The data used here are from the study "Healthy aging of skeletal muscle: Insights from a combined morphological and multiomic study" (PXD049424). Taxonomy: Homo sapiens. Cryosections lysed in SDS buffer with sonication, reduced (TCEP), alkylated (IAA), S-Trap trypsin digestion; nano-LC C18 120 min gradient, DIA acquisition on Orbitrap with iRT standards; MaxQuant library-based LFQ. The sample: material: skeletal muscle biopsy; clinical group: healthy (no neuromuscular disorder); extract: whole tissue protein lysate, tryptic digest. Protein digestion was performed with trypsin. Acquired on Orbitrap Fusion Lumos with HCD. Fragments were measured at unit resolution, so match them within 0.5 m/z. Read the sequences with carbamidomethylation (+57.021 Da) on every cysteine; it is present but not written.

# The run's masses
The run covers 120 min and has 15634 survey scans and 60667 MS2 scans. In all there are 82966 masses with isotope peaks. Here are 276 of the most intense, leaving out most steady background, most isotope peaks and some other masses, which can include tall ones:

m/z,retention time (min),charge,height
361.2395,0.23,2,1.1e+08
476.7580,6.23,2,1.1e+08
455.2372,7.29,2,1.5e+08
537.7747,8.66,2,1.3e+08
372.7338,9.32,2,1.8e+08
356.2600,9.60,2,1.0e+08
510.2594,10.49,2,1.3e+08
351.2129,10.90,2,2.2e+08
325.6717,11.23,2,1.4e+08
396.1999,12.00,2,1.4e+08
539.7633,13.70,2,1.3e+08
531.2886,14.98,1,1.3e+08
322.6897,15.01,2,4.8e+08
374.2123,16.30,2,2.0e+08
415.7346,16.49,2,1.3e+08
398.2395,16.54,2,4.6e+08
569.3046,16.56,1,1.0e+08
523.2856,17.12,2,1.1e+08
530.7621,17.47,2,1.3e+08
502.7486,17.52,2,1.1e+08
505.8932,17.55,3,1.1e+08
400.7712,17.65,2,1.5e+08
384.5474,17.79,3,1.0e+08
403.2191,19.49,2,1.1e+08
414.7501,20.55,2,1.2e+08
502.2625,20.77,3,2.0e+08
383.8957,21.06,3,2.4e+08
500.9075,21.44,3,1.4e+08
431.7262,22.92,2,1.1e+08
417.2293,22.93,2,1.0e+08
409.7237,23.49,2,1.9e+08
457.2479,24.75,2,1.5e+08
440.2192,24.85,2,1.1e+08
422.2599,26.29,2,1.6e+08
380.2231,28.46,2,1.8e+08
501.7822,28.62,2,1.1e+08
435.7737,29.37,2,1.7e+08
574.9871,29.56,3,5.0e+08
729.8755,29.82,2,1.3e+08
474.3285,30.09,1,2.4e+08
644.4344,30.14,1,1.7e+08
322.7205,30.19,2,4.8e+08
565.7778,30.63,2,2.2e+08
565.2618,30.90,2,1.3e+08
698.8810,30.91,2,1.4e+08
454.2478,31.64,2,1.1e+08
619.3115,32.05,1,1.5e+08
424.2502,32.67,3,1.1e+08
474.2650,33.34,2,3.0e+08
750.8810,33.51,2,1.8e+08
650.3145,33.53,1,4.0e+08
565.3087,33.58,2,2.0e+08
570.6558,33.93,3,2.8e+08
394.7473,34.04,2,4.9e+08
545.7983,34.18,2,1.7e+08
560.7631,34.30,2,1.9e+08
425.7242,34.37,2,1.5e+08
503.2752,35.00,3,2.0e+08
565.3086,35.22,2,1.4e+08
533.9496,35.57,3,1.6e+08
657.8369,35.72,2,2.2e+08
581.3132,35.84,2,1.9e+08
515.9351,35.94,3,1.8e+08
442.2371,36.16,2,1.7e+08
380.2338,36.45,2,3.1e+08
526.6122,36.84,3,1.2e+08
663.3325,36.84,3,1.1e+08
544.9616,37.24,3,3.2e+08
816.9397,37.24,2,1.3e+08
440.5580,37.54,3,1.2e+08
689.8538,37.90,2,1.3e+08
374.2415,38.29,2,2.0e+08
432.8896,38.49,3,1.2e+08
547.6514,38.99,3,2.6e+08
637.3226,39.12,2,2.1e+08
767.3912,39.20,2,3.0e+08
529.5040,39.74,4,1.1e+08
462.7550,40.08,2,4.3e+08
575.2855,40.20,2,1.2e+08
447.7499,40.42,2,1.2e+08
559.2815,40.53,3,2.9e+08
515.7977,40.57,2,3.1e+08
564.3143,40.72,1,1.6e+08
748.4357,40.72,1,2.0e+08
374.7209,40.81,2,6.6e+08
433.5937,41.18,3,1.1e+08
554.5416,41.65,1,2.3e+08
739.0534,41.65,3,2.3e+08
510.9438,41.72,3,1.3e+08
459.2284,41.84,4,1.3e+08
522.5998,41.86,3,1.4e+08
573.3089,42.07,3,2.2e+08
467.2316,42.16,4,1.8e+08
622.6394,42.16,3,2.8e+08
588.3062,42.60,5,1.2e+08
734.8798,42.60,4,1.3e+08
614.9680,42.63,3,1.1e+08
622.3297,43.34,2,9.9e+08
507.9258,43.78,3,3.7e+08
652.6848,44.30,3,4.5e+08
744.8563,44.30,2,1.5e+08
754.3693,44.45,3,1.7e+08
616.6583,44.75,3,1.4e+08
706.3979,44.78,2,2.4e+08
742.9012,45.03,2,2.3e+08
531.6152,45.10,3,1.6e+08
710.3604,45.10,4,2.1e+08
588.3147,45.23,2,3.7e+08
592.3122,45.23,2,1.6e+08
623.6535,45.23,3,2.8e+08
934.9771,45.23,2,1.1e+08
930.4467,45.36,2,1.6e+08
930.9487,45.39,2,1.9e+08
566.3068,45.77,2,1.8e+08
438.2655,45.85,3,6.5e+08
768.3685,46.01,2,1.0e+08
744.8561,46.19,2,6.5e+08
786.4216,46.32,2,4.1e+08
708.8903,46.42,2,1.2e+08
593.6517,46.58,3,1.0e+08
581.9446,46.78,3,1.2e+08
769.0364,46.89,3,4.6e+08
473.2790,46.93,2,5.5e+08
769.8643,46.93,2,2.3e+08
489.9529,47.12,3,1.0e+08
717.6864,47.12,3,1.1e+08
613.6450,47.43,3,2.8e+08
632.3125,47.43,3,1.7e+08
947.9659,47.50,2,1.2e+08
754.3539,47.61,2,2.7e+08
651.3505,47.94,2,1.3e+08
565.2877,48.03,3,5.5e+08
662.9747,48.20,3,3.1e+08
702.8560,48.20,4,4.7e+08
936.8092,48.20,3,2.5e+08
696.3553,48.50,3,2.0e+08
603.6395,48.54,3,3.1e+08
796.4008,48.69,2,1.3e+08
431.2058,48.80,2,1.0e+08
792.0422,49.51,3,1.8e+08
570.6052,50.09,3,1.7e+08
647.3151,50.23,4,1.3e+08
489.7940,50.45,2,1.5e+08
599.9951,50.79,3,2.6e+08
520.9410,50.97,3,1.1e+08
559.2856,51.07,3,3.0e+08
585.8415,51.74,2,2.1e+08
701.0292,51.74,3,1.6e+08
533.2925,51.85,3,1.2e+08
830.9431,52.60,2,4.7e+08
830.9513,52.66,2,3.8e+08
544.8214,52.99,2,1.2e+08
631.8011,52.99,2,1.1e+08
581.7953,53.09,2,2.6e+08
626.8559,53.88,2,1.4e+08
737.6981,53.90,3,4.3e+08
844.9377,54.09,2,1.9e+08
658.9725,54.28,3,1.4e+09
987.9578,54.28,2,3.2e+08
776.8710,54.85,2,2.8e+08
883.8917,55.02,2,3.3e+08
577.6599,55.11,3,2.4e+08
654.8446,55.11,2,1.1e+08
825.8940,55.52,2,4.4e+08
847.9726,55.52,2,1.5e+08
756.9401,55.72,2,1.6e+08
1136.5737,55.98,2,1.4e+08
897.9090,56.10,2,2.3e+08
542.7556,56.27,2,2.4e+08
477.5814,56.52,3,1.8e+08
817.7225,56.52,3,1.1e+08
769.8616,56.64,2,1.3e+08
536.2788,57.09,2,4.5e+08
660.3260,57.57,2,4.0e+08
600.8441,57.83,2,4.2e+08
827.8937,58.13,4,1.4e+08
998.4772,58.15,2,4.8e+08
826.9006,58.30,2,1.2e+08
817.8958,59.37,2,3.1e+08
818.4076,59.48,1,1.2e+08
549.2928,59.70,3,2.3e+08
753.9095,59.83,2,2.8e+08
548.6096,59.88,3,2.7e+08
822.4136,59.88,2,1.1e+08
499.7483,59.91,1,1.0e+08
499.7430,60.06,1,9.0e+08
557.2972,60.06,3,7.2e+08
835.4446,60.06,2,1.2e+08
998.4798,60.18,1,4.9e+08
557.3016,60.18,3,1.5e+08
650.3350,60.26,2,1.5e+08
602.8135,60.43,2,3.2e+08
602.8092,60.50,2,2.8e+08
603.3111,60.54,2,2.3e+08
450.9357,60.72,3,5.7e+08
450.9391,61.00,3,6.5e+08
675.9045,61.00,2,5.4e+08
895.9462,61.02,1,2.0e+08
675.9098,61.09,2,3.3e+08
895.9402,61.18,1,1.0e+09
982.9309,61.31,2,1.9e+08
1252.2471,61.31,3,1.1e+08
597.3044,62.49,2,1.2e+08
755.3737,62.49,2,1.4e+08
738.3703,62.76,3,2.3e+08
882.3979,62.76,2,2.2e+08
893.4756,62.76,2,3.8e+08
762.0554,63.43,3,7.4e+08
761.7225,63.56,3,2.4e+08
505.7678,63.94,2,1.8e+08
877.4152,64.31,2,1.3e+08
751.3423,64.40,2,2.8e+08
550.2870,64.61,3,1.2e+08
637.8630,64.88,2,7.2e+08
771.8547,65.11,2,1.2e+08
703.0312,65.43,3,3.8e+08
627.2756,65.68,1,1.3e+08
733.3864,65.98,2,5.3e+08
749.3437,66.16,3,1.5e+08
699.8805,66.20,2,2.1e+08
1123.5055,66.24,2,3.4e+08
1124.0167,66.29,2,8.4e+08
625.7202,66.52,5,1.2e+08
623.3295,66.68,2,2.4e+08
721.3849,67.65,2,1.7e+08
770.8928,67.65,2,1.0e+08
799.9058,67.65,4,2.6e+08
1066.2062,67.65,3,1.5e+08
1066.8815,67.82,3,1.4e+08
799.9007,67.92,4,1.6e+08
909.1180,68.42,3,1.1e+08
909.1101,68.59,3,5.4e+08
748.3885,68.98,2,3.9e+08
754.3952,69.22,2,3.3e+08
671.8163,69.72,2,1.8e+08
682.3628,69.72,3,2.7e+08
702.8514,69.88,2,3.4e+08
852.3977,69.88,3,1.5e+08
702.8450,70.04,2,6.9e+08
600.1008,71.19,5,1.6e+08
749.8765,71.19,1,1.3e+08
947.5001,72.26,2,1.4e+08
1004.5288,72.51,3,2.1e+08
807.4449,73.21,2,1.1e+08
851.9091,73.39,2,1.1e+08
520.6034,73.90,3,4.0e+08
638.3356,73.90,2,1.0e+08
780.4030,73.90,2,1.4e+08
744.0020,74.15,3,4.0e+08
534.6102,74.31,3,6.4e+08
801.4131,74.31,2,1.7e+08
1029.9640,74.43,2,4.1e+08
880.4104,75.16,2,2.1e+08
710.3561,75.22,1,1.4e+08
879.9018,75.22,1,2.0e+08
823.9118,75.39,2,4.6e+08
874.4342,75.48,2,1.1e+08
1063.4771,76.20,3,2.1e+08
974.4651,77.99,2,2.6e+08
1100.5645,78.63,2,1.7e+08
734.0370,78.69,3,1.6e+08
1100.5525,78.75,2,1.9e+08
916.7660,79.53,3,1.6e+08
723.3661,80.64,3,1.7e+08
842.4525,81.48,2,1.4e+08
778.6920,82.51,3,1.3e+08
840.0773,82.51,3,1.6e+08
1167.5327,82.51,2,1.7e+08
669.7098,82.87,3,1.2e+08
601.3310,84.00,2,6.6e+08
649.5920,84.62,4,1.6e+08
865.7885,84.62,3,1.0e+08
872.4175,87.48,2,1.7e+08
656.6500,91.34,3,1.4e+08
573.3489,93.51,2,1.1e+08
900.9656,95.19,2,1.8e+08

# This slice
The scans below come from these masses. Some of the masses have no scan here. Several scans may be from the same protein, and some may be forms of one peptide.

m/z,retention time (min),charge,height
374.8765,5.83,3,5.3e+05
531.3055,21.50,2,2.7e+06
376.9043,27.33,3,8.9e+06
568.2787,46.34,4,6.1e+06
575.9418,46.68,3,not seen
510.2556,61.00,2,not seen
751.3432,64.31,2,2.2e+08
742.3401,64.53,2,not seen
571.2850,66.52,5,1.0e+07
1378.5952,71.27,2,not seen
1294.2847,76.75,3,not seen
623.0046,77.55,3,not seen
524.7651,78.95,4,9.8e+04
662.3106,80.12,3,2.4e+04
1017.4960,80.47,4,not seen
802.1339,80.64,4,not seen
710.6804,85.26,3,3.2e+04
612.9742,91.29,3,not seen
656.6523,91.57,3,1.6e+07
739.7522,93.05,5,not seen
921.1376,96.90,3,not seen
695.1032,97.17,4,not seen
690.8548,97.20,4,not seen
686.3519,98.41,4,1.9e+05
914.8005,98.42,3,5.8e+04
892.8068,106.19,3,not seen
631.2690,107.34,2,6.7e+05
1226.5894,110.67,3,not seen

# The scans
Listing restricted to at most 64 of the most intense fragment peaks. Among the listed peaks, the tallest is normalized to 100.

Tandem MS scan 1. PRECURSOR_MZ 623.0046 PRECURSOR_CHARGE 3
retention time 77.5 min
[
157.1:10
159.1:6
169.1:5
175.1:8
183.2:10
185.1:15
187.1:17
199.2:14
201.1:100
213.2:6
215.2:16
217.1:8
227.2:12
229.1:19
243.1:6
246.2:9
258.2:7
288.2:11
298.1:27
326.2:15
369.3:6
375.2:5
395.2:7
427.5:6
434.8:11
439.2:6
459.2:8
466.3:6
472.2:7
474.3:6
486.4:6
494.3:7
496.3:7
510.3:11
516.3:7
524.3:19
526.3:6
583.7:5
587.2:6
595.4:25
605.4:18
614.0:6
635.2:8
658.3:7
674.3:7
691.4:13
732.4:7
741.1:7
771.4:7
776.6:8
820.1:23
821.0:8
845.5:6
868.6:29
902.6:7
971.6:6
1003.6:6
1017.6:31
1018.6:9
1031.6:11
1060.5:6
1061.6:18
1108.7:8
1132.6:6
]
Match: DLSAVLCHDGILVVEVK, 99%
Protein: Heat shock protein beta-3 (HSPB3, Q12988)
Peak identities:
mz,ion
246.2,y2
375.2,y3
474.3,y4
971.6,y9
1108.7,y10
635.2,y11^2+
691.4,y12^2+
741.1,y13^2+
776.6,y14^2+
820.1,y15^2+
229.1,b2
298.1,b3-H2O
201.1,a2
288.2,a3

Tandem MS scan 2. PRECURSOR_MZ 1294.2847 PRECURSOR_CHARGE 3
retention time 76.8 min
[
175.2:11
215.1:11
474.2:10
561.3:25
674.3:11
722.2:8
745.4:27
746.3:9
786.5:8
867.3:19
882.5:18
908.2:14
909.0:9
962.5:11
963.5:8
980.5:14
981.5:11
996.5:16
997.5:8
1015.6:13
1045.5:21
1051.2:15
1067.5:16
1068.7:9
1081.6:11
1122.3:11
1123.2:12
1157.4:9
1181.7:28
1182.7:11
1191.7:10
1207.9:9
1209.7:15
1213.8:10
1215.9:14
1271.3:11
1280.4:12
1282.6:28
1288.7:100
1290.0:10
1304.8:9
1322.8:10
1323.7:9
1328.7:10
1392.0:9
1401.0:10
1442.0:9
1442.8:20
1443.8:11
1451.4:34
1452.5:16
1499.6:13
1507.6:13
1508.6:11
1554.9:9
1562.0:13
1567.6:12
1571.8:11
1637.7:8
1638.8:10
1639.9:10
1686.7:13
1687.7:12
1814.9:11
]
Match: EIGEATEHLTQLEADLTDVQDENFNANHALSGLER via the M+1 peak, 85% / none of these, 15%
Protein: Laminin subunit beta-2 (LAMB2, P55268)
Peak identities:
mz,ion
175.2,y1
474.2,y4
561.3,y5
674.3,y6
745.4,y7
882.5,y8
996.5,y9
1067.5,y10
1181.7,y11
1328.7,y12
1571.8,y14
786.5,y14^2+
1686.7,y15
1814.9,y16
908.2,y16^2+
1122.3,y20^2+
1507.6,y27^2+
867.3,b8
980.5,b9
1081.6,b10
1322.8,b12
1637.7,b15
1499.6,b27^2+
962.5,b9-H2O
215.1,a2
1442.8,y13 or b26^2+
746.3,y7 isotope
981.5,b9 isotope
997.5,y9 isotope
1068.7,y10 isotope
1182.7,y11 isotope
1323.7,b12 isotope
1638.8,b15 isotope
1687.7,y15 isotope

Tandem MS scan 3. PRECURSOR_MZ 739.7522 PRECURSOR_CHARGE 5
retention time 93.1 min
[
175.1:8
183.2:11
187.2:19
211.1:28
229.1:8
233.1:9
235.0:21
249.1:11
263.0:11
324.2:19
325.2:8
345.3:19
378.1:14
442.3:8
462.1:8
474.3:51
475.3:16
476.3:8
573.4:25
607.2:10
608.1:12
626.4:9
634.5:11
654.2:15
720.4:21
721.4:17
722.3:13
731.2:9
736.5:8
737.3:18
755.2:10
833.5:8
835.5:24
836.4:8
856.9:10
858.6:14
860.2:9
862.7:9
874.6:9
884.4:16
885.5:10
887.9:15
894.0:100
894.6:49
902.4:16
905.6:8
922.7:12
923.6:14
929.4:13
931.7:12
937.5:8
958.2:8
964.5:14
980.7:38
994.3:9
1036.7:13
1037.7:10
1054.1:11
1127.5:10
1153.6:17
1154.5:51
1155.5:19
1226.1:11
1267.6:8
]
Match: MMDFETFLPMLQHISKN(deam)KDTGTYEDFVEGLR via the M+1 peak, 75% / MMDFETFLPMLQ(deam)HISKNKDTGTYEDFVEGLR via the M+1 peak, 10% / none of these, 15%
Protein: Myosin light chain 3 (MYL3, P08590)
Peak identities for the leading candidate:
mz,ion
175.1,y1
345.3,y3
474.3,y4
573.4,y5
720.4,y6
835.5,y7
964.5,y8
1127.5,y9
980.7,y17^2+
1226.1,y21^2+
894.0,y23^3+
931.7,y24^3+
378.1,b3
755.2,b6
902.4,b7
1154.5,b19^2+
1267.6,y11-H2O
737.3,b6-H2O
884.4,b7-H2O
235.0,a2
654.2,b5 or y17^3+
475.3,y4 isotope
836.4,y7 isotope
885.5,b7-H2O isotope

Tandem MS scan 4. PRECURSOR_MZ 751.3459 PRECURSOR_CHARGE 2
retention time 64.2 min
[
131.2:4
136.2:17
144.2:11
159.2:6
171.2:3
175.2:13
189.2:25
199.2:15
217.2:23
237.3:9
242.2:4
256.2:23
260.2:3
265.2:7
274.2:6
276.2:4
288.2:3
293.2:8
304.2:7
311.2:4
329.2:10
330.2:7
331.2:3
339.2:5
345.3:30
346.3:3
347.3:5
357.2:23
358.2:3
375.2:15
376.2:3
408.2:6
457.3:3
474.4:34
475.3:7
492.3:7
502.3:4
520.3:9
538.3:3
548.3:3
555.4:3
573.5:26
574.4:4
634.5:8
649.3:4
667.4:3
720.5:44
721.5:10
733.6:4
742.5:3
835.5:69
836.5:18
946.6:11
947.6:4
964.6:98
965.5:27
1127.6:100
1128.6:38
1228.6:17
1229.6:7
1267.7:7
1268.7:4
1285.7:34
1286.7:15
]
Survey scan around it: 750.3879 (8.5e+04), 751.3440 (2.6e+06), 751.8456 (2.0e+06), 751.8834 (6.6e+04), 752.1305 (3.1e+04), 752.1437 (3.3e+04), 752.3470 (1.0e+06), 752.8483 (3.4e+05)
Match: DTGTYEDFVEGLR, 99%
Protein: Myosin light chain 3 (MYL3, P08590)
Peak identities:
mz,ion
175.2,y1
288.2,y2
345.3,y3
474.4,y4
573.5,y5
720.5,y6
835.5,y7
964.6,y8
1127.6,y9
1228.6,y10
1285.7,y11
217.2,b2
274.2,b3
375.2,b4
538.3,b5
667.4,b6
457.3,y4-NH3
946.6,y8-H2O
1267.7,y11-H2O
634.5,y11-H2O^2+
199.2,b2-H2O
256.2,b3-H2O
357.2,b4-H2O
520.3,b5-H2O
649.3,b6-H2O
189.2,a2
347.3,a4
742.5,parent-H2O^2+
136.2,Y immonium
376.2,b4 isotope
475.3,y4 isotope
574.4,y5 isotope
721.5,y6 isotope
836.5,y7 isotope
965.5,y8 isotope
1128.6,y9 isotope
1229.6,y10 isotope
1286.7,y11 isotope

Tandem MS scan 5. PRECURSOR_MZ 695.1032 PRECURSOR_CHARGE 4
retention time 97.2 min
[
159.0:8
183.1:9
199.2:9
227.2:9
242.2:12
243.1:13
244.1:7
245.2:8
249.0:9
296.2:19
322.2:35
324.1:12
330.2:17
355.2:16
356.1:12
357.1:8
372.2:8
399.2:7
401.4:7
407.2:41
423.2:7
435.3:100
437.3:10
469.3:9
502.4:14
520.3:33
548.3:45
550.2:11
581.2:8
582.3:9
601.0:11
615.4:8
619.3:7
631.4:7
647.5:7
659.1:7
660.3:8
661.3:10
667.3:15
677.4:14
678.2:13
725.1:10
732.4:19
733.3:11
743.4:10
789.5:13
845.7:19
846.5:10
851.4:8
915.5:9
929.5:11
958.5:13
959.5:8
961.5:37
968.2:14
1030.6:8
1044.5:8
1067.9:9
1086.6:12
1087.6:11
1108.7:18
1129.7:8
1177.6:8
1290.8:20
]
Match: IKIEFTPEQIEEFKEAFM(ox)LFDR via the M+1 peak, 85% / none of these, 15%
Protein: Myosin light chain 3 (MYL3, P08590)
Peak identities:
mz,ion
437.3,y3
550.2,y4
915.5,y7
1044.5,y8
660.3,y10^2+
725.1,y11^2+
789.5,y12^2+
242.2,b2
355.2,b3
243.1,b4^2+
631.4,b5
732.4,b6
958.5,b8
1086.6,b9
743.4,b18^3+
845.7,y13^2+ or y20^3+
733.3,b6 isotope
959.5,b8 isotope

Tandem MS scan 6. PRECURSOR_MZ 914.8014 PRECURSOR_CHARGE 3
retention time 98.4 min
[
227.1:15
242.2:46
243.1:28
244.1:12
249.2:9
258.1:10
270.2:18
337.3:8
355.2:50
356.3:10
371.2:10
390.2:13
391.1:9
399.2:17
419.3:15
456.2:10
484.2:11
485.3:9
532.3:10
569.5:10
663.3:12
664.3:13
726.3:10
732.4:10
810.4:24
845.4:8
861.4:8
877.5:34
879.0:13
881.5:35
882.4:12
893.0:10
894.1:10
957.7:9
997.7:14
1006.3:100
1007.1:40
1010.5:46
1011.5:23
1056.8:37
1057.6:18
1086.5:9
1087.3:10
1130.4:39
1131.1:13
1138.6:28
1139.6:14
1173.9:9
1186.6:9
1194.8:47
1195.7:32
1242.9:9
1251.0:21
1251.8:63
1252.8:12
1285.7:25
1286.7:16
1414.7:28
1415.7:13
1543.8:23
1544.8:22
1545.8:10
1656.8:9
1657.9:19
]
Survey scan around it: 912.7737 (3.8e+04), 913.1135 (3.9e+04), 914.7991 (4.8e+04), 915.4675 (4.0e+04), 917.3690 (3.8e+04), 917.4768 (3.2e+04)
Match: IKIEFTPEQIEEFKEAFMLFD(-h2o)R, 85% / none of these, 15%
Protein: Myosin light chain 3 (MYL3, P08590)
Peak identities:
mz,ion
419.3,y3
532.3,y4
663.3,y5
810.4,y6
881.5,y7
1010.5,y8
1138.6,y9
1285.7,y10
1414.7,y11
1543.8,y12
1656.8,y13
893.0,y14^2+
957.7,y15^2+
1006.3,y16^2+
1056.8,y17^2+
1130.4,y18^2+
1194.8,y19^2+
1251.0,y20^2+
877.5,y21^3+
242.2,b2
355.2,b3
484.2,b4
732.4,b6
1086.5,b9
337.3,b3-H2O
356.3,b3 isotope
882.4,y7 isotope
1011.5,y8 isotope
1139.6,y9 isotope
1286.7,y10 isotope
1415.7,y11 isotope
1544.8,y12 isotope

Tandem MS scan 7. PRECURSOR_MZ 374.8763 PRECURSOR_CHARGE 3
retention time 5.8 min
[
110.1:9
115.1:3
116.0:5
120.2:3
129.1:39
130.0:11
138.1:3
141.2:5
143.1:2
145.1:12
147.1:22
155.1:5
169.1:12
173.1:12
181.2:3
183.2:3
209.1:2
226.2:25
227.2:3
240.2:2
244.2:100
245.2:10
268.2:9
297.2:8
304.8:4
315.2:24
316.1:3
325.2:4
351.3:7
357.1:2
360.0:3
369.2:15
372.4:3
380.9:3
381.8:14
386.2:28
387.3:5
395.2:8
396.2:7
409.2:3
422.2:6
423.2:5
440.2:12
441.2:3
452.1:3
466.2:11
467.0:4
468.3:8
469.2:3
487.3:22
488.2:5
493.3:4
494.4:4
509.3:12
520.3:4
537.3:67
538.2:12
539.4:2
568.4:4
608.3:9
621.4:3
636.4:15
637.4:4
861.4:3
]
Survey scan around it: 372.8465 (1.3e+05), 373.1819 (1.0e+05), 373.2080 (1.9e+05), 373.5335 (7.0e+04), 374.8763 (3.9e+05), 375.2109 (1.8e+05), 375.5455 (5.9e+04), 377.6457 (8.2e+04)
Match: E(-h2o)EKPAVTAAPK, 50% / EE(-h2o)KPAVTAAPK, 20% / EEKPAVT(-h2o)AAPK, 10% / none of these, 20%
Same sequence; the site is what is uncertain.
Protein: Alpha-crystallin B chain (CRYAB, P02511)
Peak identities for the leading candidate:
mz,ion
147.1,y1
244.2,y2
315.2,y3
386.2,y4
487.3,y5
466.2,b4
537.3,b5
636.4,b6
440.2,b9^2+
129.1,y1-H2O
226.2,y2-H2O
297.2,y3-H2O
568.4,y6-H2O
520.3,b5-NH3
861.4,b9-H2O
387.3,y4 isotope
488.2,y5 isotope
538.2,b5 isotope
637.4,b6 isotope

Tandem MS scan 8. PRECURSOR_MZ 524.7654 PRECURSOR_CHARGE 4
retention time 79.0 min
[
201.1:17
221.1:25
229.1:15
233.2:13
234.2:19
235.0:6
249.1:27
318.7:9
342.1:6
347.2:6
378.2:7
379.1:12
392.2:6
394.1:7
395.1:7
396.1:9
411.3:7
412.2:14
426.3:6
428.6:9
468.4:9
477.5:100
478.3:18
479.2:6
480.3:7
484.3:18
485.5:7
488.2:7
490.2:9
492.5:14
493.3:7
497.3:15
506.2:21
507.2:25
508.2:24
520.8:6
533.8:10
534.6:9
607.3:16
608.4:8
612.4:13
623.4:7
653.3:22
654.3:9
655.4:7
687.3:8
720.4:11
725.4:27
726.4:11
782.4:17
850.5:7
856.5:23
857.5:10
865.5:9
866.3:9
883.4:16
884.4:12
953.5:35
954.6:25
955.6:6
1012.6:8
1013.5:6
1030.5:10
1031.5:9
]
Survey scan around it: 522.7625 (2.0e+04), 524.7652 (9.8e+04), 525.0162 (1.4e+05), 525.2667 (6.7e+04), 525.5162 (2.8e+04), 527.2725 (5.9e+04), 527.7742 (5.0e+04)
Match: KMMDFETFLPMLQHISK, 99%
Protein: Myosin light chain 3 (MYL3, P08590)
Peak identities:
mz,ion
234.2,y2
347.2,y3
484.3,y4
612.4,y5
725.4,y6
856.5,y7
953.5,y8
477.5,y8^2+
533.8,y9^2+
506.2,b4
653.3,b5
782.4,b6
883.4,b7
1030.5,b8
468.4,y8-H2O^2+
488.2,b4-H2O
865.5,b7-H2O
607.3,y10^2+ or y15-H2O^3+
485.5,y4 isotope
654.3,b5 isotope
726.4,y6 isotope
857.5,y7 isotope
954.6,y8 isotope

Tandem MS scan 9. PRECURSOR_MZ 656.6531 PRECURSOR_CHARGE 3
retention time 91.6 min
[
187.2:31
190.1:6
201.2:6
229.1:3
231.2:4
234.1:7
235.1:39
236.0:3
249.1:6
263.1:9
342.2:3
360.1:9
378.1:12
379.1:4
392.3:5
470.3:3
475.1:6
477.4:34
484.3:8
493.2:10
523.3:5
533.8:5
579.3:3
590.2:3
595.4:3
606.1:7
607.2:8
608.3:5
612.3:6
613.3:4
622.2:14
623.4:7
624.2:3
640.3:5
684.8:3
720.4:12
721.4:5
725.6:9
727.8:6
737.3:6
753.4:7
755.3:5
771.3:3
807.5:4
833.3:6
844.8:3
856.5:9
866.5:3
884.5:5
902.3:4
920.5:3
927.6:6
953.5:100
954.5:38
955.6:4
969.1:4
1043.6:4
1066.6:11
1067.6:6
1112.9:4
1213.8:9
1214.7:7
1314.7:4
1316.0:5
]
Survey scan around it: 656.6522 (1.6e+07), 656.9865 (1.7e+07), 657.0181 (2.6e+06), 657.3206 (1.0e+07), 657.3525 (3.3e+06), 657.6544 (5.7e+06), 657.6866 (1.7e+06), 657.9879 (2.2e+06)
Compared with scan 8, this peptide measures about 128.10 Da lighter. Shared peaks include scan 8's y2, y4, y5, y6, y7, y8, y8^2+ and y9^2+. Moved by the same mass: that scan's b4 to 378.1 (b3 here), b7 to 755.3 (b6 here), b8 to 902.3 (b7 here).
Match: MMDFETFLPMLQHISK, 99%
Protein: Myosin light chain 3 (MYL3, P08590)
Peak identities:
mz,ion
234.1,y2
484.3,y4
612.3,y5
725.6,y6
856.5,y7
953.5,y8
477.4,y8^2+
1066.6,y9
533.8,y9^2+
1213.8,y10
1314.7,y11
263.1,b2
378.1,b3
755.3,b6
902.3,b7
622.2,b10^2+
595.4,y5-NH3
360.1,b3-H2O
737.3,b6-H2O
235.1,a2
607.2,y10^2+ or y15-H2O^3+
379.1,b3 isotope
954.5,y8 isotope
1067.6,y9 isotope
1214.7,y10 isotope

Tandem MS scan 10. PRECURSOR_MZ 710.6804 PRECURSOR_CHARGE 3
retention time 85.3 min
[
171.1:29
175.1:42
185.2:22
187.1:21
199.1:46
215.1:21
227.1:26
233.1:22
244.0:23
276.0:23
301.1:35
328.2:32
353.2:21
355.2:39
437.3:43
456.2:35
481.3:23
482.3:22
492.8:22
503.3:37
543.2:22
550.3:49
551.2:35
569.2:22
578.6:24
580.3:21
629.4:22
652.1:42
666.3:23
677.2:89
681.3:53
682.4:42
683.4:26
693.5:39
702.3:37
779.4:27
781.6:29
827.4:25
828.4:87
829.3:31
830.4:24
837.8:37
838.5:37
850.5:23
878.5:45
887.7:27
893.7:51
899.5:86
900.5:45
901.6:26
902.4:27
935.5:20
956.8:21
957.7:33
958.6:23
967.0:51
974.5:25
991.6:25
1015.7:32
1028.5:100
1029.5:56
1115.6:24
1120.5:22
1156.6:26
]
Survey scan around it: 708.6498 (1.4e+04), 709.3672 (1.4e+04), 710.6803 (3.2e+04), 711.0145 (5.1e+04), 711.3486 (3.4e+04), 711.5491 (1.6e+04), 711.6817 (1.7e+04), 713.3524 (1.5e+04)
Match: TPEQIEEFKEAFMLFDR, 99%
Protein: Myosin light chain 3 (MYL3, P08590)
Peak identities:
mz,ion
175.1,y1
437.3,y3
550.3,y4
681.3,y5
828.4,y6
899.5,y7
1028.5,y8
1156.6,y9
781.6,y12^2+
837.8,y13^2+
902.4,y14^2+
677.2,y16^3+
199.1,b2
328.2,b3
456.2,b4
569.2,b5
827.4,b7
974.5,b8
652.1,b11^2+
171.1,a2
543.2,b9-NH3^2+ or b9-H2O^2+
829.3,y6 isotope
900.5,y7 isotope
1029.5,y8 isotope

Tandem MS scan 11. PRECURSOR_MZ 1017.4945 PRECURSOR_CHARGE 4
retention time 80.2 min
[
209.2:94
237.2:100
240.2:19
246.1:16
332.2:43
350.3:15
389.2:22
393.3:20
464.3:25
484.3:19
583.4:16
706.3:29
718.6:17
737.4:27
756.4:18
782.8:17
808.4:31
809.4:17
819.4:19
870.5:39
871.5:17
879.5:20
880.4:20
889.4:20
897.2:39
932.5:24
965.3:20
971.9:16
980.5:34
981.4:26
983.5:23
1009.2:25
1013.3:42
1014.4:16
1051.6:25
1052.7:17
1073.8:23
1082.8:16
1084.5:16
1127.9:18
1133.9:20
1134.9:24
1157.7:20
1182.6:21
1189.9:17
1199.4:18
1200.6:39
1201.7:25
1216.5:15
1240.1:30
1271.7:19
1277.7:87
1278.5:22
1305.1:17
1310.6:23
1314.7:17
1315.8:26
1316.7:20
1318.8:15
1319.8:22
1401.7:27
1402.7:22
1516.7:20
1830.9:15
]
Match: HVLATLGERLTEDEVEKLMAGQEDSNGCINYEAFVK via the M+1 peak, 65% / HVLATLGERLTEDEVEKLMAGQEDSN(deam)GCINYEAFVK, 15% / none of these, 20%
Deamidation and a 13C precursor both add about 1 Da.
Protein: Myosin light chain 3 (MYL3, P08590), if the peptide is right
Peak identities for the leading candidate:
mz,ion
246.1,y2
393.3,y3
464.3,y4
756.4,y6
870.5,y7
983.5,y8
1200.6,y10
1314.7,y11
1401.7,y12
1516.7,y13
1830.9,y16
1073.8,y19^2+
1277.7,y34^3+
1310.6,y35^3+
237.2,b2
350.3,b3
718.6,b13^2+
782.8,b14^2+
897.2,b16^2+
889.4,b24^3+
332.2,b3-H2O
209.2,a2
1082.8,y28^3+ or b19^2+
1182.6,y10-H2O or y31^3+
871.5,y7 isotope
1201.7,y10 isotope
1402.7,y12 isotope

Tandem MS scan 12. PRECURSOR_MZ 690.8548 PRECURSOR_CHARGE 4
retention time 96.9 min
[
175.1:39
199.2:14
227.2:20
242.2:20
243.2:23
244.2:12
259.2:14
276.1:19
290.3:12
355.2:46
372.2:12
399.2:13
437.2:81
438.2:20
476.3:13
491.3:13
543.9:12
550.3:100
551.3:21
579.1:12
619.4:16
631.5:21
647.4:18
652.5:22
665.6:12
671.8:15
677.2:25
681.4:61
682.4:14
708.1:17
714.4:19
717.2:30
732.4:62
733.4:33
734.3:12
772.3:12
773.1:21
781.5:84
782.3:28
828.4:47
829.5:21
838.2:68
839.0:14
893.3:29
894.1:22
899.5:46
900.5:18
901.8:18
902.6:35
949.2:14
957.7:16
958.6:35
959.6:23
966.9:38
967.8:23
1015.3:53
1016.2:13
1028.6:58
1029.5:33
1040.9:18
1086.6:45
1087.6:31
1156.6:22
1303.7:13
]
Against scan 6, the neutral mass is about 18.01 Da heavier. Recurring here: scan 6's b2, b3, b6 and b9. Moved by the same mass: that scan's y3 to 437.2, y4 to 550.3, y5 to 681.4, y6 to 828.4, y7 to 899.5.
Match: IKIEFTPEQIEEFKEAFMLFDR, 99%
Protein: Myosin light chain 3 (MYL3, P08590)
Peak identities:
mz,ion
175.1,y1
290.3,y2
437.2,y3
550.3,y4
681.4,y5
828.4,y6
899.5,y7
1028.6,y8
1156.6,y9
1303.7,y10
652.5,y10^2+
717.2,y11^2+
781.5,y12^2+
838.2,y13^2+
901.8,y14^2+
1015.3,y16^2+
677.2,y16^3+
242.2,b2
355.2,b3
631.5,b5
732.4,b6
958.6,b8
1086.6,b9
543.9,b9^2+
1040.9,b17^2+
708.1,y11-H2O^2+
957.7,y15-H2O^2+
714.4,b6-H2O
966.9,y15^2+ or b16^2+
438.2,y3 isotope
551.3,y4 isotope
682.4,y5 isotope
733.4,b6 isotope
900.5,y7 isotope
959.6,b8 isotope
1029.5,y8 isotope
1087.6,b9 isotope

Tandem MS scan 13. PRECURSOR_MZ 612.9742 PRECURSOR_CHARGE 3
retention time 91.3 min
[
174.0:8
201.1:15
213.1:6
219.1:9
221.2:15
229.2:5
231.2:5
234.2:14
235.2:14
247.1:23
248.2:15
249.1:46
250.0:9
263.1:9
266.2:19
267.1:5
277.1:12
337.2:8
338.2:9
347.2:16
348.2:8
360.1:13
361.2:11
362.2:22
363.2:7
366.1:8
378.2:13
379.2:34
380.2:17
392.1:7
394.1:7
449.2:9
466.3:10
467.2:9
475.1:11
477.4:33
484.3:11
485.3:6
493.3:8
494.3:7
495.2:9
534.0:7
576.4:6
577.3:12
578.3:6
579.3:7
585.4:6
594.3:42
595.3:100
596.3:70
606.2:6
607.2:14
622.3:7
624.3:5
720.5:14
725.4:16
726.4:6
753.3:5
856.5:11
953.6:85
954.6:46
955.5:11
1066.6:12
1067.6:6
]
Relative to scan 9, the neutral mass is about 131.04 Da lighter. Shared peaks include that scan's y2, y4, y6, y7, y8, y8^2+, y9 and y9^2+. Moved by the same mass: that scan's b3 to 247.1 (b2 here), b6 to 624.3 (b5 here).
Match: MDFETFLPMLQHISK, 99%
Protein: Myosin light chain 3 (MYL3, P08590)
Peak identities:
mz,ion
234.2,y2
347.2,y3
484.3,y4
725.4,y6
856.5,y7
953.6,y8
477.4,y8^2+
1066.6,y9
534.0,y9^2+
247.1,b2
394.1,b3
624.3,b5
466.3,y4-H2O
594.3,y5-H2O
229.2,b2-H2O
606.2,b5-H2O
753.3,b6-H2O
219.1,a2
366.1,a3
495.2,a4
726.4,y6 isotope
954.6,y8 isotope
1067.6,y9 isotope

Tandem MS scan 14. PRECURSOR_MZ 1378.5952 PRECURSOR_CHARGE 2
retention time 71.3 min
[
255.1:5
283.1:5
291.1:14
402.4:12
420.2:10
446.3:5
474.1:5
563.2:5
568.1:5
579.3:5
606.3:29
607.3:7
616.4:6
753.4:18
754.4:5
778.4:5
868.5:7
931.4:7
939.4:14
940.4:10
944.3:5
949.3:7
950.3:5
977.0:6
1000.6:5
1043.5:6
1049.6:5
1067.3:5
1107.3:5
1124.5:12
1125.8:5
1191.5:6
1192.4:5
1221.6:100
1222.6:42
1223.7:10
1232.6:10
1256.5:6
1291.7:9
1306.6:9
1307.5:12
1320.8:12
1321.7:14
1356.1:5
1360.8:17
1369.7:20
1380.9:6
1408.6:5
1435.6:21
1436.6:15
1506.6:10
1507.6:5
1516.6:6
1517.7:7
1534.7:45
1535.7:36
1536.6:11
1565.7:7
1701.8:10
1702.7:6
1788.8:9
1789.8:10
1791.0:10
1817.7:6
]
Match: DGATFSCEVSHDEVPGQWFWEGSK via the M+1 peak, 98%
Protein: Isoform 7 of Obscurin (OBSCN, Q5VST9-7)
Peak identities:
mz,ion
291.1,y3
420.2,y4
606.3,y5
753.4,y6
1067.3,y8
1124.5,y9
1221.6,y10
1701.8,y14
1788.8,y15
579.3,b6
868.5,b8
1191.5,b11
1306.6,b12
1435.6,b13
1534.7,b14
402.4,y4-H2O
1049.6,y8-H2O
474.1,b5-H2O
949.3,b9-H2O
1516.6,b14-H2O
1506.6,a14
939.4,y7 or a9
1320.8,y11 or y23^2+
607.3,y5 isotope
754.4,y6 isotope
950.3,b9-H2O isotope
1192.4,b11 isotope
1222.6,y10 isotope
1436.6,b13 isotope
1535.7,b14 isotope
1702.7,y14 isotope
1789.8,y15 isotope

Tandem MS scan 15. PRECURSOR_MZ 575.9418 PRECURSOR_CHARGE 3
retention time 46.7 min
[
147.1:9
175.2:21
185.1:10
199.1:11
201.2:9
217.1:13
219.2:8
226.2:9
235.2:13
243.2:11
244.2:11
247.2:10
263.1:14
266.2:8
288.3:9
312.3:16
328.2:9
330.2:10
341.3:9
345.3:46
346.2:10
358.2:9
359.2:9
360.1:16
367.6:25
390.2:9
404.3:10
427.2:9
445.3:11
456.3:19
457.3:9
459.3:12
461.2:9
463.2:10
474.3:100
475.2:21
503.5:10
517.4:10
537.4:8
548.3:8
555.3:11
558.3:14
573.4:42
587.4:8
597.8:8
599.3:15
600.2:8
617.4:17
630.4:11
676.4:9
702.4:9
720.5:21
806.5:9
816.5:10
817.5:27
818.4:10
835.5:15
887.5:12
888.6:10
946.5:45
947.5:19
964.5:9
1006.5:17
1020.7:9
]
Match: NKDTGTYE(-h2o)DFVEGLR, 40% / NKDTGTYED(-h2o)FVEGLR, 40% / none of these, 20%
Same sequence; the site is what is uncertain.
Protein: Myosin light chain 3 (MYL3, P08590), if the peptide is right
Peak identities for the leading candidate:
mz,ion
175.2,y1
288.3,y2
345.3,y3
474.3,y4
573.4,y5
720.5,y6
835.5,y7
946.5,y8
806.5,y14^2+
243.2,b2
358.2,b3
459.3,b4
617.4,b6
1006.5,b9
328.2,y3-NH3
456.3,y4-H2O
226.2,b2-NH3
330.2,a3
555.3,y9^2+ or y5-H2O
475.2,y4 isotope
947.5,y8 isotope

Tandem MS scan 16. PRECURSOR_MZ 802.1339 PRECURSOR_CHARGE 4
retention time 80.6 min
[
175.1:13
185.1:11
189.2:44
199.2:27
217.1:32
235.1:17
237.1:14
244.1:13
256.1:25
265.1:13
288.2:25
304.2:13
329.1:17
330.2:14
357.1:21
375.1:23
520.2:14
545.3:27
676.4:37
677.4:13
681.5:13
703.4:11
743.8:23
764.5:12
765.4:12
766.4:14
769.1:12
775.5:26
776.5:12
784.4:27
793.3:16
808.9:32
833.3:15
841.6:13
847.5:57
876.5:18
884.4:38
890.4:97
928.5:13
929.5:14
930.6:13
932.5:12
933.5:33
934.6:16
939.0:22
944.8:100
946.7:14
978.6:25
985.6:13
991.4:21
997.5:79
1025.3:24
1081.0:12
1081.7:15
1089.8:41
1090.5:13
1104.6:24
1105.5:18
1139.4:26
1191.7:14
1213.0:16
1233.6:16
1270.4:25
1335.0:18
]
Against scan 4, this peptide measures about 1703.83 Da heavier. Shared peaks include that scan's b2, b4, y1 and y2.
Match: DTGTYEDFVEGLRVFDKEGNGTVMGAELR, 99%
Protein: Myosin light chain 3 (MYL3, P08590)
Peak identities:
mz,ion
175.1,y1
288.2,y2
545.3,y5
676.4,y6
775.5,y7
876.5,y8
933.5,y9
1104.6,y11
1233.6,y12
681.5,y13^2+
1025.3,y19^2+
1089.8,y20^2+
808.9,y22^3+
1270.4,y23^2+
847.5,y23^3+
1335.0,y24^2+
890.4,y24^3+
944.8,y25^3+
997.5,y27^3+
217.1,b2
375.1,b4
929.5,b8
199.2,b2-H2O
357.1,b4-H2O
520.2,b5-H2O
189.2,a2
1139.4,y21^2+ or b10-H2O
677.4,y6 isotope
776.5,y7 isotope
934.6,y9 isotope
1105.5,y11 isotope

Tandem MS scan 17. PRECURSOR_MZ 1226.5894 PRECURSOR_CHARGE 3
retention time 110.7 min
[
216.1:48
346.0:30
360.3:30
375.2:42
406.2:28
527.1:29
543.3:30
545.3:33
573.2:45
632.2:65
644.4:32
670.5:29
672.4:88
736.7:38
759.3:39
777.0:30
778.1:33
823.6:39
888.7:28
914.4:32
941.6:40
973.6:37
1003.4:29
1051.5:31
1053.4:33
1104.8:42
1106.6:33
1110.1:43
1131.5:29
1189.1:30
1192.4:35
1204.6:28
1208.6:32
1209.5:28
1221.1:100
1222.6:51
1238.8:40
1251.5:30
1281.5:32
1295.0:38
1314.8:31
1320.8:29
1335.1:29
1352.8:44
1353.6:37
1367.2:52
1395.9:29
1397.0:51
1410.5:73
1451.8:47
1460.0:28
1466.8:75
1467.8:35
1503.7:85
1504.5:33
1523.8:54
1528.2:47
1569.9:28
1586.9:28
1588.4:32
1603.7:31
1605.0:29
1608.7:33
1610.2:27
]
Match: SKEDLVSQGFTEFTIEDFHNTFMDLIEQVEK via the M+1 peak, 60% / SKEDLVSQ(deam)GFTEFTIEDFHNTFMDLIEQVEK, 20% / SKEDLVSQGFTEFTIEDFHN(deam)TFMDLIEQVEK, 5% / none of these, 15%
Protein: Ubiquitin thioesterase OTUB1 (OTUB1, Q96FW1)
Peak identities for the leading candidate:
mz,ion
375.2,y3
632.2,y5
973.6,y8
1104.8,y9
1251.5,y10
1603.7,y13
1367.2,y22^2+
1395.9,y23^2+
1460.0,y24^2+
1503.7,y25^2+
216.1,b2
573.2,b5
672.4,b6
759.3,b7
1192.4,b11
1569.9,b14
1410.5,b24^2+
1586.9,y13-NH3
1204.6,b21-H2O^2+
1352.8,y11 or b23^2+
1466.8,y12 or b25^2+

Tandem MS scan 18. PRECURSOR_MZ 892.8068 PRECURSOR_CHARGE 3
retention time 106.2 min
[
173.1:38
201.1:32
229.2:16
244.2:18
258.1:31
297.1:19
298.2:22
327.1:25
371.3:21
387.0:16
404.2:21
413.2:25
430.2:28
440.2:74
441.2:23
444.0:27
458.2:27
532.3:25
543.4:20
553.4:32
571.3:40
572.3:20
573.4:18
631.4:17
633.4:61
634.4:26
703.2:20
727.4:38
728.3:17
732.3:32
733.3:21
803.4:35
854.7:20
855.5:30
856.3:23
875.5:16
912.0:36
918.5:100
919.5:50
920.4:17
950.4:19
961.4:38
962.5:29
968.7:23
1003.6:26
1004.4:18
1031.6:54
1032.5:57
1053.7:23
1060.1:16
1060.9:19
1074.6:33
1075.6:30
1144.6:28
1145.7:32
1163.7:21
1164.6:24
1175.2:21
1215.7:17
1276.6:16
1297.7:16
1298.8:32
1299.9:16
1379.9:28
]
Match: SLSGLLPAQTSLEYALLDAVTQQEK via the M+1 peak, 75% / SLSGLLPAQ(deam)TSLEYALLDAVTQQEK, 10% / none of these, 15%
Deamidation and a 13C precursor both add about 1 Da.
Protein: NHL repeat-containing protein 2 (NHLRC2, Q8NBF2)
Peak identities for the leading candidate:
mz,ion
404.2,y3
532.3,y4
633.4,y5
732.3,y6
803.4,y7
918.5,y8
1031.6,y9
1144.6,y10
1215.7,y11
854.7,y15^2+
201.1,b2
458.2,b5
571.3,b6
1297.7,b13
258.1,y2-H2O
440.2,b5-H2O
553.4,b6-H2O
173.1,a2
430.2,a5
543.4,a6
441.2,b5-H2O isotope
572.3,b6 isotope
634.4,y5 isotope
919.5,y8 isotope

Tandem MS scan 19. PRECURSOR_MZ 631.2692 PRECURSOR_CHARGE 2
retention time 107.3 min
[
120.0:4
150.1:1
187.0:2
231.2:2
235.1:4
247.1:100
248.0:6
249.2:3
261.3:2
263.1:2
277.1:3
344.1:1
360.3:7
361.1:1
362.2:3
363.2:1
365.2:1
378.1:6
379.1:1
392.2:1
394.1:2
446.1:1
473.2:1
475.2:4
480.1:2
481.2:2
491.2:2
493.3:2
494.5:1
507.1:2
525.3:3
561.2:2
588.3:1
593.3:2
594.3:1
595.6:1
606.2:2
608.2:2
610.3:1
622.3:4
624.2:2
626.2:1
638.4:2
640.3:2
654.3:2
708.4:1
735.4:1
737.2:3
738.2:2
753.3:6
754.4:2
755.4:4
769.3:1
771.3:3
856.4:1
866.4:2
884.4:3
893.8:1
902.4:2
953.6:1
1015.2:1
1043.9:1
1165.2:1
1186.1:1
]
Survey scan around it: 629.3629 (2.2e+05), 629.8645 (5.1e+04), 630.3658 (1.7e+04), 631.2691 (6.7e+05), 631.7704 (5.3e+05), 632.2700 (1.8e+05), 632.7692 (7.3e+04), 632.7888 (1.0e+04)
Relative to scan 9, the neutral mass is about 706.41 Da lighter. The peaks in common include that scan's b2, b3 and b6. Shifted by that mass: that scan's y8 to 247.1 (y2 here), y9 to 360.3 (y3 here).
Match: MMDFETFLPM, 99%
Protein: Myosin light chain 3 (MYL3, P08590)
Peak identities:
mz,ion
247.1,y2
360.3,y3
263.1,b2
378.1,b3
525.3,b4
755.4,b6
235.1,a2
622.3,parent-H2O^2+
120.0,F immonium
361.1,y3 isotope
379.1,b3 isotope

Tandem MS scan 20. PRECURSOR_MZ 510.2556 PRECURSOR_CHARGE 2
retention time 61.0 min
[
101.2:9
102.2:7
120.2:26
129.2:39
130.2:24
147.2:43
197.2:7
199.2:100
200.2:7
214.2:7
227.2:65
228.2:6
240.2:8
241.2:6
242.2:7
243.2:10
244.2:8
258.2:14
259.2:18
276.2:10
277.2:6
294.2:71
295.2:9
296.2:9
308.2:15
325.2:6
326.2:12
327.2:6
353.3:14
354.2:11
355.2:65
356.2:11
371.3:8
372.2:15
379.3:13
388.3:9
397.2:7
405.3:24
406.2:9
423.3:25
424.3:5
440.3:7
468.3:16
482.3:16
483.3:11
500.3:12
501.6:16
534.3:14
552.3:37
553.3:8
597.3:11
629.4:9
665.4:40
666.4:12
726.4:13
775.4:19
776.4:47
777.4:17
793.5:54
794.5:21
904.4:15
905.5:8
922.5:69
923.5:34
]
Match: PEQIEEFK, 99%
Protein: Myosin light chain 3 (MYL3, P08590)
Peak identities:
mz,ion
147.2,y1
294.2,y2
423.3,y3
552.3,y4
665.4,y5
793.5,y6
397.2,y6^2+
922.5,y7
227.2,b2
355.2,b3
468.3,b4
597.3,b5
726.4,b6
129.2,y1-H2O
276.2,y2-H2O
405.3,y3-H2O
534.3,y4-H2O
775.4,y6-H2O
776.4,y6-NH3
904.4,y7-H2O
199.2,a2
440.3,a4
501.6,parent-H2O^2+
120.2,F immonium
356.2,b3 isotope
424.3,y3 isotope
553.3,y4 isotope
666.4,y5 isotope
777.4,y6-NH3 isotope
794.5,y6 isotope
923.5,y7 isotope

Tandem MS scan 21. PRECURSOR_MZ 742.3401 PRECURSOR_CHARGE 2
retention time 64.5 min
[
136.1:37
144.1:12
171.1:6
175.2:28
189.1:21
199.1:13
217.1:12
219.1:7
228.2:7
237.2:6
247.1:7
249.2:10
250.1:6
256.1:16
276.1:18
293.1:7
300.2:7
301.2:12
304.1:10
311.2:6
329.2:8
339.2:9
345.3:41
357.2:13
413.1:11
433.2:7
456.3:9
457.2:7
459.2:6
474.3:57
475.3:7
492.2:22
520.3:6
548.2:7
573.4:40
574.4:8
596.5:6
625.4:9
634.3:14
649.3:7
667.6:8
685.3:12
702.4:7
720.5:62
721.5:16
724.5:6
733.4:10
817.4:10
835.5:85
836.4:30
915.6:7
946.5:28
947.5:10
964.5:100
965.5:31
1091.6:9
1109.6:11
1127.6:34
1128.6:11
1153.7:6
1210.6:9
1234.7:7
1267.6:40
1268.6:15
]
Relative to scan 4, the neutral mass is about 18.01 Da lighter. The peaks in common include scan 4's y1, y3, y4, y5, y6, y7, y8 and y9. Moved by the same mass: that scan's b4 to 357.2, b5 to 520.3, b6 to 649.3, y10 to 1210.6, y11 to 1267.6.
Match: DTGT(-h2o)YEDFVEGLR, 85% / none of these, 15%
Protein: Myosin light chain 3 (MYL3, P08590)
Peak identities:
mz,ion
175.2,y1
345.3,y3
474.3,y4
573.4,y5
720.5,y6
835.5,y7
964.5,y8
1127.6,y9
1210.6,y10
1267.6,y11
634.3,y11^2+
217.1,b2
357.2,b4
520.3,b5
649.3,b6
456.3,y4-H2O
702.4,y6-H2O
817.4,y7-H2O
946.5,y8-H2O
1109.6,y9-H2O
625.4,y11-H2O^2+
199.1,b2-H2O
256.1,b3-H2O
339.2,b4-H2O
189.1,a2
329.2,a4
492.2,a5
733.4,parent-H2O^2+
136.1,Y immonium
475.3,y4 isotope
574.4,y5 isotope
721.5,y6 isotope
836.4,y7 isotope
965.5,y8 isotope
1128.6,y9 isotope
1268.6,y11 isotope

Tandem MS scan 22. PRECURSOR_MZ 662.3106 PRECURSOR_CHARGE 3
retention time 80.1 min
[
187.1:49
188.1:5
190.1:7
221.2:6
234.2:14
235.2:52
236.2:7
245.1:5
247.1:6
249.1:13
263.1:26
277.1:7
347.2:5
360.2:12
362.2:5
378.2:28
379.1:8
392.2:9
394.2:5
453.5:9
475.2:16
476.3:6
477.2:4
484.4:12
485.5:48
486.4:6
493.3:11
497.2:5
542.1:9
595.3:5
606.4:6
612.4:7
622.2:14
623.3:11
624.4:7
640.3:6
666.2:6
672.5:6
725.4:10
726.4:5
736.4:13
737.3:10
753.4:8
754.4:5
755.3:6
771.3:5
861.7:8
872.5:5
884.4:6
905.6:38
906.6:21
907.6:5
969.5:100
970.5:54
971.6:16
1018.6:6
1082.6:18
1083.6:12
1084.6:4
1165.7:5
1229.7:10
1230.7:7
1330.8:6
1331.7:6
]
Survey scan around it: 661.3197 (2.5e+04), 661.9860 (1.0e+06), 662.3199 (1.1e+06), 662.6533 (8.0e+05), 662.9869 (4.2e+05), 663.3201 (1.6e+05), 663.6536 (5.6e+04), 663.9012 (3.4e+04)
Match: MMDFETFLPM(ox)LQHISK via the M+1 peak, 40% / MMDFETFLPM(ox)LQ(deam)HISK, 25% / MMDFETFLP(ox)MLQ(deam)HISK, 5% / none of these, 30%
Protein: Myosin light chain 3 (MYL3, P08590), if the peptide is right
Peak identities for the leading candidate:
mz,ion
234.2,y2
347.2,y3
484.4,y4
612.4,y5
725.4,y6
872.5,y7
969.5,y8
485.5,y8^2+
1082.6,y9
542.1,y9^2+
1229.7,y10
1330.8,y11
861.7,y14^2+
263.1,b2
378.2,b3
755.3,b6
595.3,y5-NH3
606.4,y10-H2O^2+
245.1,b2-H2O
360.2,b3-H2O
884.4,b7-H2O
235.2,a2
497.2,a4
379.1,b3 isotope
726.4,y6 isotope
970.5,y8 isotope
1083.6,y9 isotope
1230.7,y10 isotope
1331.7,y11 isotope

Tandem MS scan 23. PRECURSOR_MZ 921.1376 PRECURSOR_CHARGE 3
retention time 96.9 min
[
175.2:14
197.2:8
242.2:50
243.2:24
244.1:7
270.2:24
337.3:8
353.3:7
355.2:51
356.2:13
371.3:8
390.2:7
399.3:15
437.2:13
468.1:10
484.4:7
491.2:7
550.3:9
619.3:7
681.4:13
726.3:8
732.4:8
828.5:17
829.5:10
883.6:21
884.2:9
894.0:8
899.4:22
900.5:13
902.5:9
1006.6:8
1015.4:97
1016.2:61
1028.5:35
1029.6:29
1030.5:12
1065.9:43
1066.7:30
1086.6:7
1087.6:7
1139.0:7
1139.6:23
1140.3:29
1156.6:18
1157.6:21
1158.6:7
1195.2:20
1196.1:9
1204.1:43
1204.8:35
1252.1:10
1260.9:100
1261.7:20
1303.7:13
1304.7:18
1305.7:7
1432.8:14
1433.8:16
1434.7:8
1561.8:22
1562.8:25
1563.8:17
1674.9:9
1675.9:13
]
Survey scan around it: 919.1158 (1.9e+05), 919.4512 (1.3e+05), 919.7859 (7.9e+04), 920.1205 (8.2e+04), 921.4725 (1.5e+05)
Relative to scan 12, the neutral mass is about 1.00 Da heavier. Recurring here: scan 12's y4, y5, y6, y7, y8, y9, y10 and y16^2+.
Match: IKIEFTPEQ(deam)IEEFKEAFMLFDR, 60% / IKIEFTPEQIEEFKEAFMLFDR via the M+1 peak, 25%
Deamidation and a 13C precursor both add about 1 Da.
Protein: Myosin light chain 3 (MYL3, P08590)
Peak identities for the leading candidate:
mz,ion
175.2,y1
437.2,y3
550.3,y4
681.4,y5
828.5,y6
899.4,y7
1028.5,y8
1156.6,y9
1303.7,y10
1432.8,y11
1561.8,y12
1674.9,y13
902.5,y14^2+
1015.4,y16^2+
1065.9,y17^2+
1204.1,y19^2+
1260.9,y20^2+
883.6,y21^3+
242.2,b2
355.2,b3
484.4,b4
732.4,b6
1006.6,y16-H2O^2+
1195.2,y19-H2O^2+
337.3,b3-H2O
1139.6,y18^2+ or y9-NH3
356.2,b3 isotope
900.5,y7 isotope
1433.8,y11 isotope
1562.8,y12 isotope

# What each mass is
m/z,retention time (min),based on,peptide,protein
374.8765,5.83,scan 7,E(-h2o)EKPAVTAAPK (site uncertain),CRYAB
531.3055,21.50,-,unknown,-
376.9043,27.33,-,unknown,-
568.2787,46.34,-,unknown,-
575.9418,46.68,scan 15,NKDTGTYE(-h2o)DFVEGLR (only a guess),"MYL3, if the peptide is right"
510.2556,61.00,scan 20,PEQIEEFK,MYL3
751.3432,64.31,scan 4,DTGTYEDFVEGLR,MYL3
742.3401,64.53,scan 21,DTGT(-h2o)YEDFVEGLR,MYL3
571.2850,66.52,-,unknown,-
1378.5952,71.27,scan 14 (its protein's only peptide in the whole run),DGATFSCEVSHDEVPGQWFWEGSK via the M+1 peak,OBSCN (rests on one peptide)
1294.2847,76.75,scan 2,EIGEATEHLTQLEADLTDVQDENFNANHALSGLER via the M+1 peak,LAMB2
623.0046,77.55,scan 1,DLSAVLCHDGILVVEVK,HSPB3
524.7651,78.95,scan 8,KMMDFETFLPMLQHISK,MYL3
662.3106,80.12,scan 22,MMDFETFLPM(ox)LQHISK via the M+1 peak (only a guess),"MYL3, if the peptide is right"
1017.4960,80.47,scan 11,HVLATLGERLTEDEVEKLMAGQEDSNGCINYEAFVK via the M+1 peak (uncertain),"MYL3, if the peptide is right"
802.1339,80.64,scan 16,DTGTYEDFVEGLRVFDKEGNGTVMGAELR,MYL3
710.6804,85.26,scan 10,TPEQIEEFKEAFMLFDR,MYL3
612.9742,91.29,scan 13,MDFETFLPMLQHISK,MYL3
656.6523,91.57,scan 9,MMDFETFLPMLQHISK,MYL3
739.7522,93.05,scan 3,MMDFETFLPMLQHISKN(deam)KDTGTYEDFVEGLR via the M+1 peak (uncertain),MYL3
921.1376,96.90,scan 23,IKIEFTPEQ(deam)IEEFKEAFMLFDR (uncertain),MYL3
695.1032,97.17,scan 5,IKIEFTPEQIEEFKEAFM(ox)LFDR via the M+1 peak,MYL3
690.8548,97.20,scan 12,IKIEFTPEQIEEFKEAFMLFDR,MYL3
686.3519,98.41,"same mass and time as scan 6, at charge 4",IKIEFTPEQIEEFKEAFMLFD(-h2o)R,MYL3
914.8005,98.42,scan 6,IKIEFTPEQIEEFKEAFMLFD(-h2o)R,MYL3
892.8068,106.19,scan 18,SLSGLLPAQTSLEYALLDAVTQQEK via the M+1 peak (uncertain),NHLRC2
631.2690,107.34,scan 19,MMDFETFLPM,MYL3
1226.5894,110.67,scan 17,SKEDLVSQGFTEFTIEDFHNTFMDLIEQVEK via the M+1 peak (modification uncertain),OTUB1

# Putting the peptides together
- Scans 3, 4, 5, 6, 8, 9, 10, 12, 13, 16, 19, 20, 21 and 23: 10 peptides of Myosin light chain 3 (MYL3, P08590). These scans cover residues 42-63 and 107-154 of its 195 residues. Scans 11, 15 and 22 may belong here too.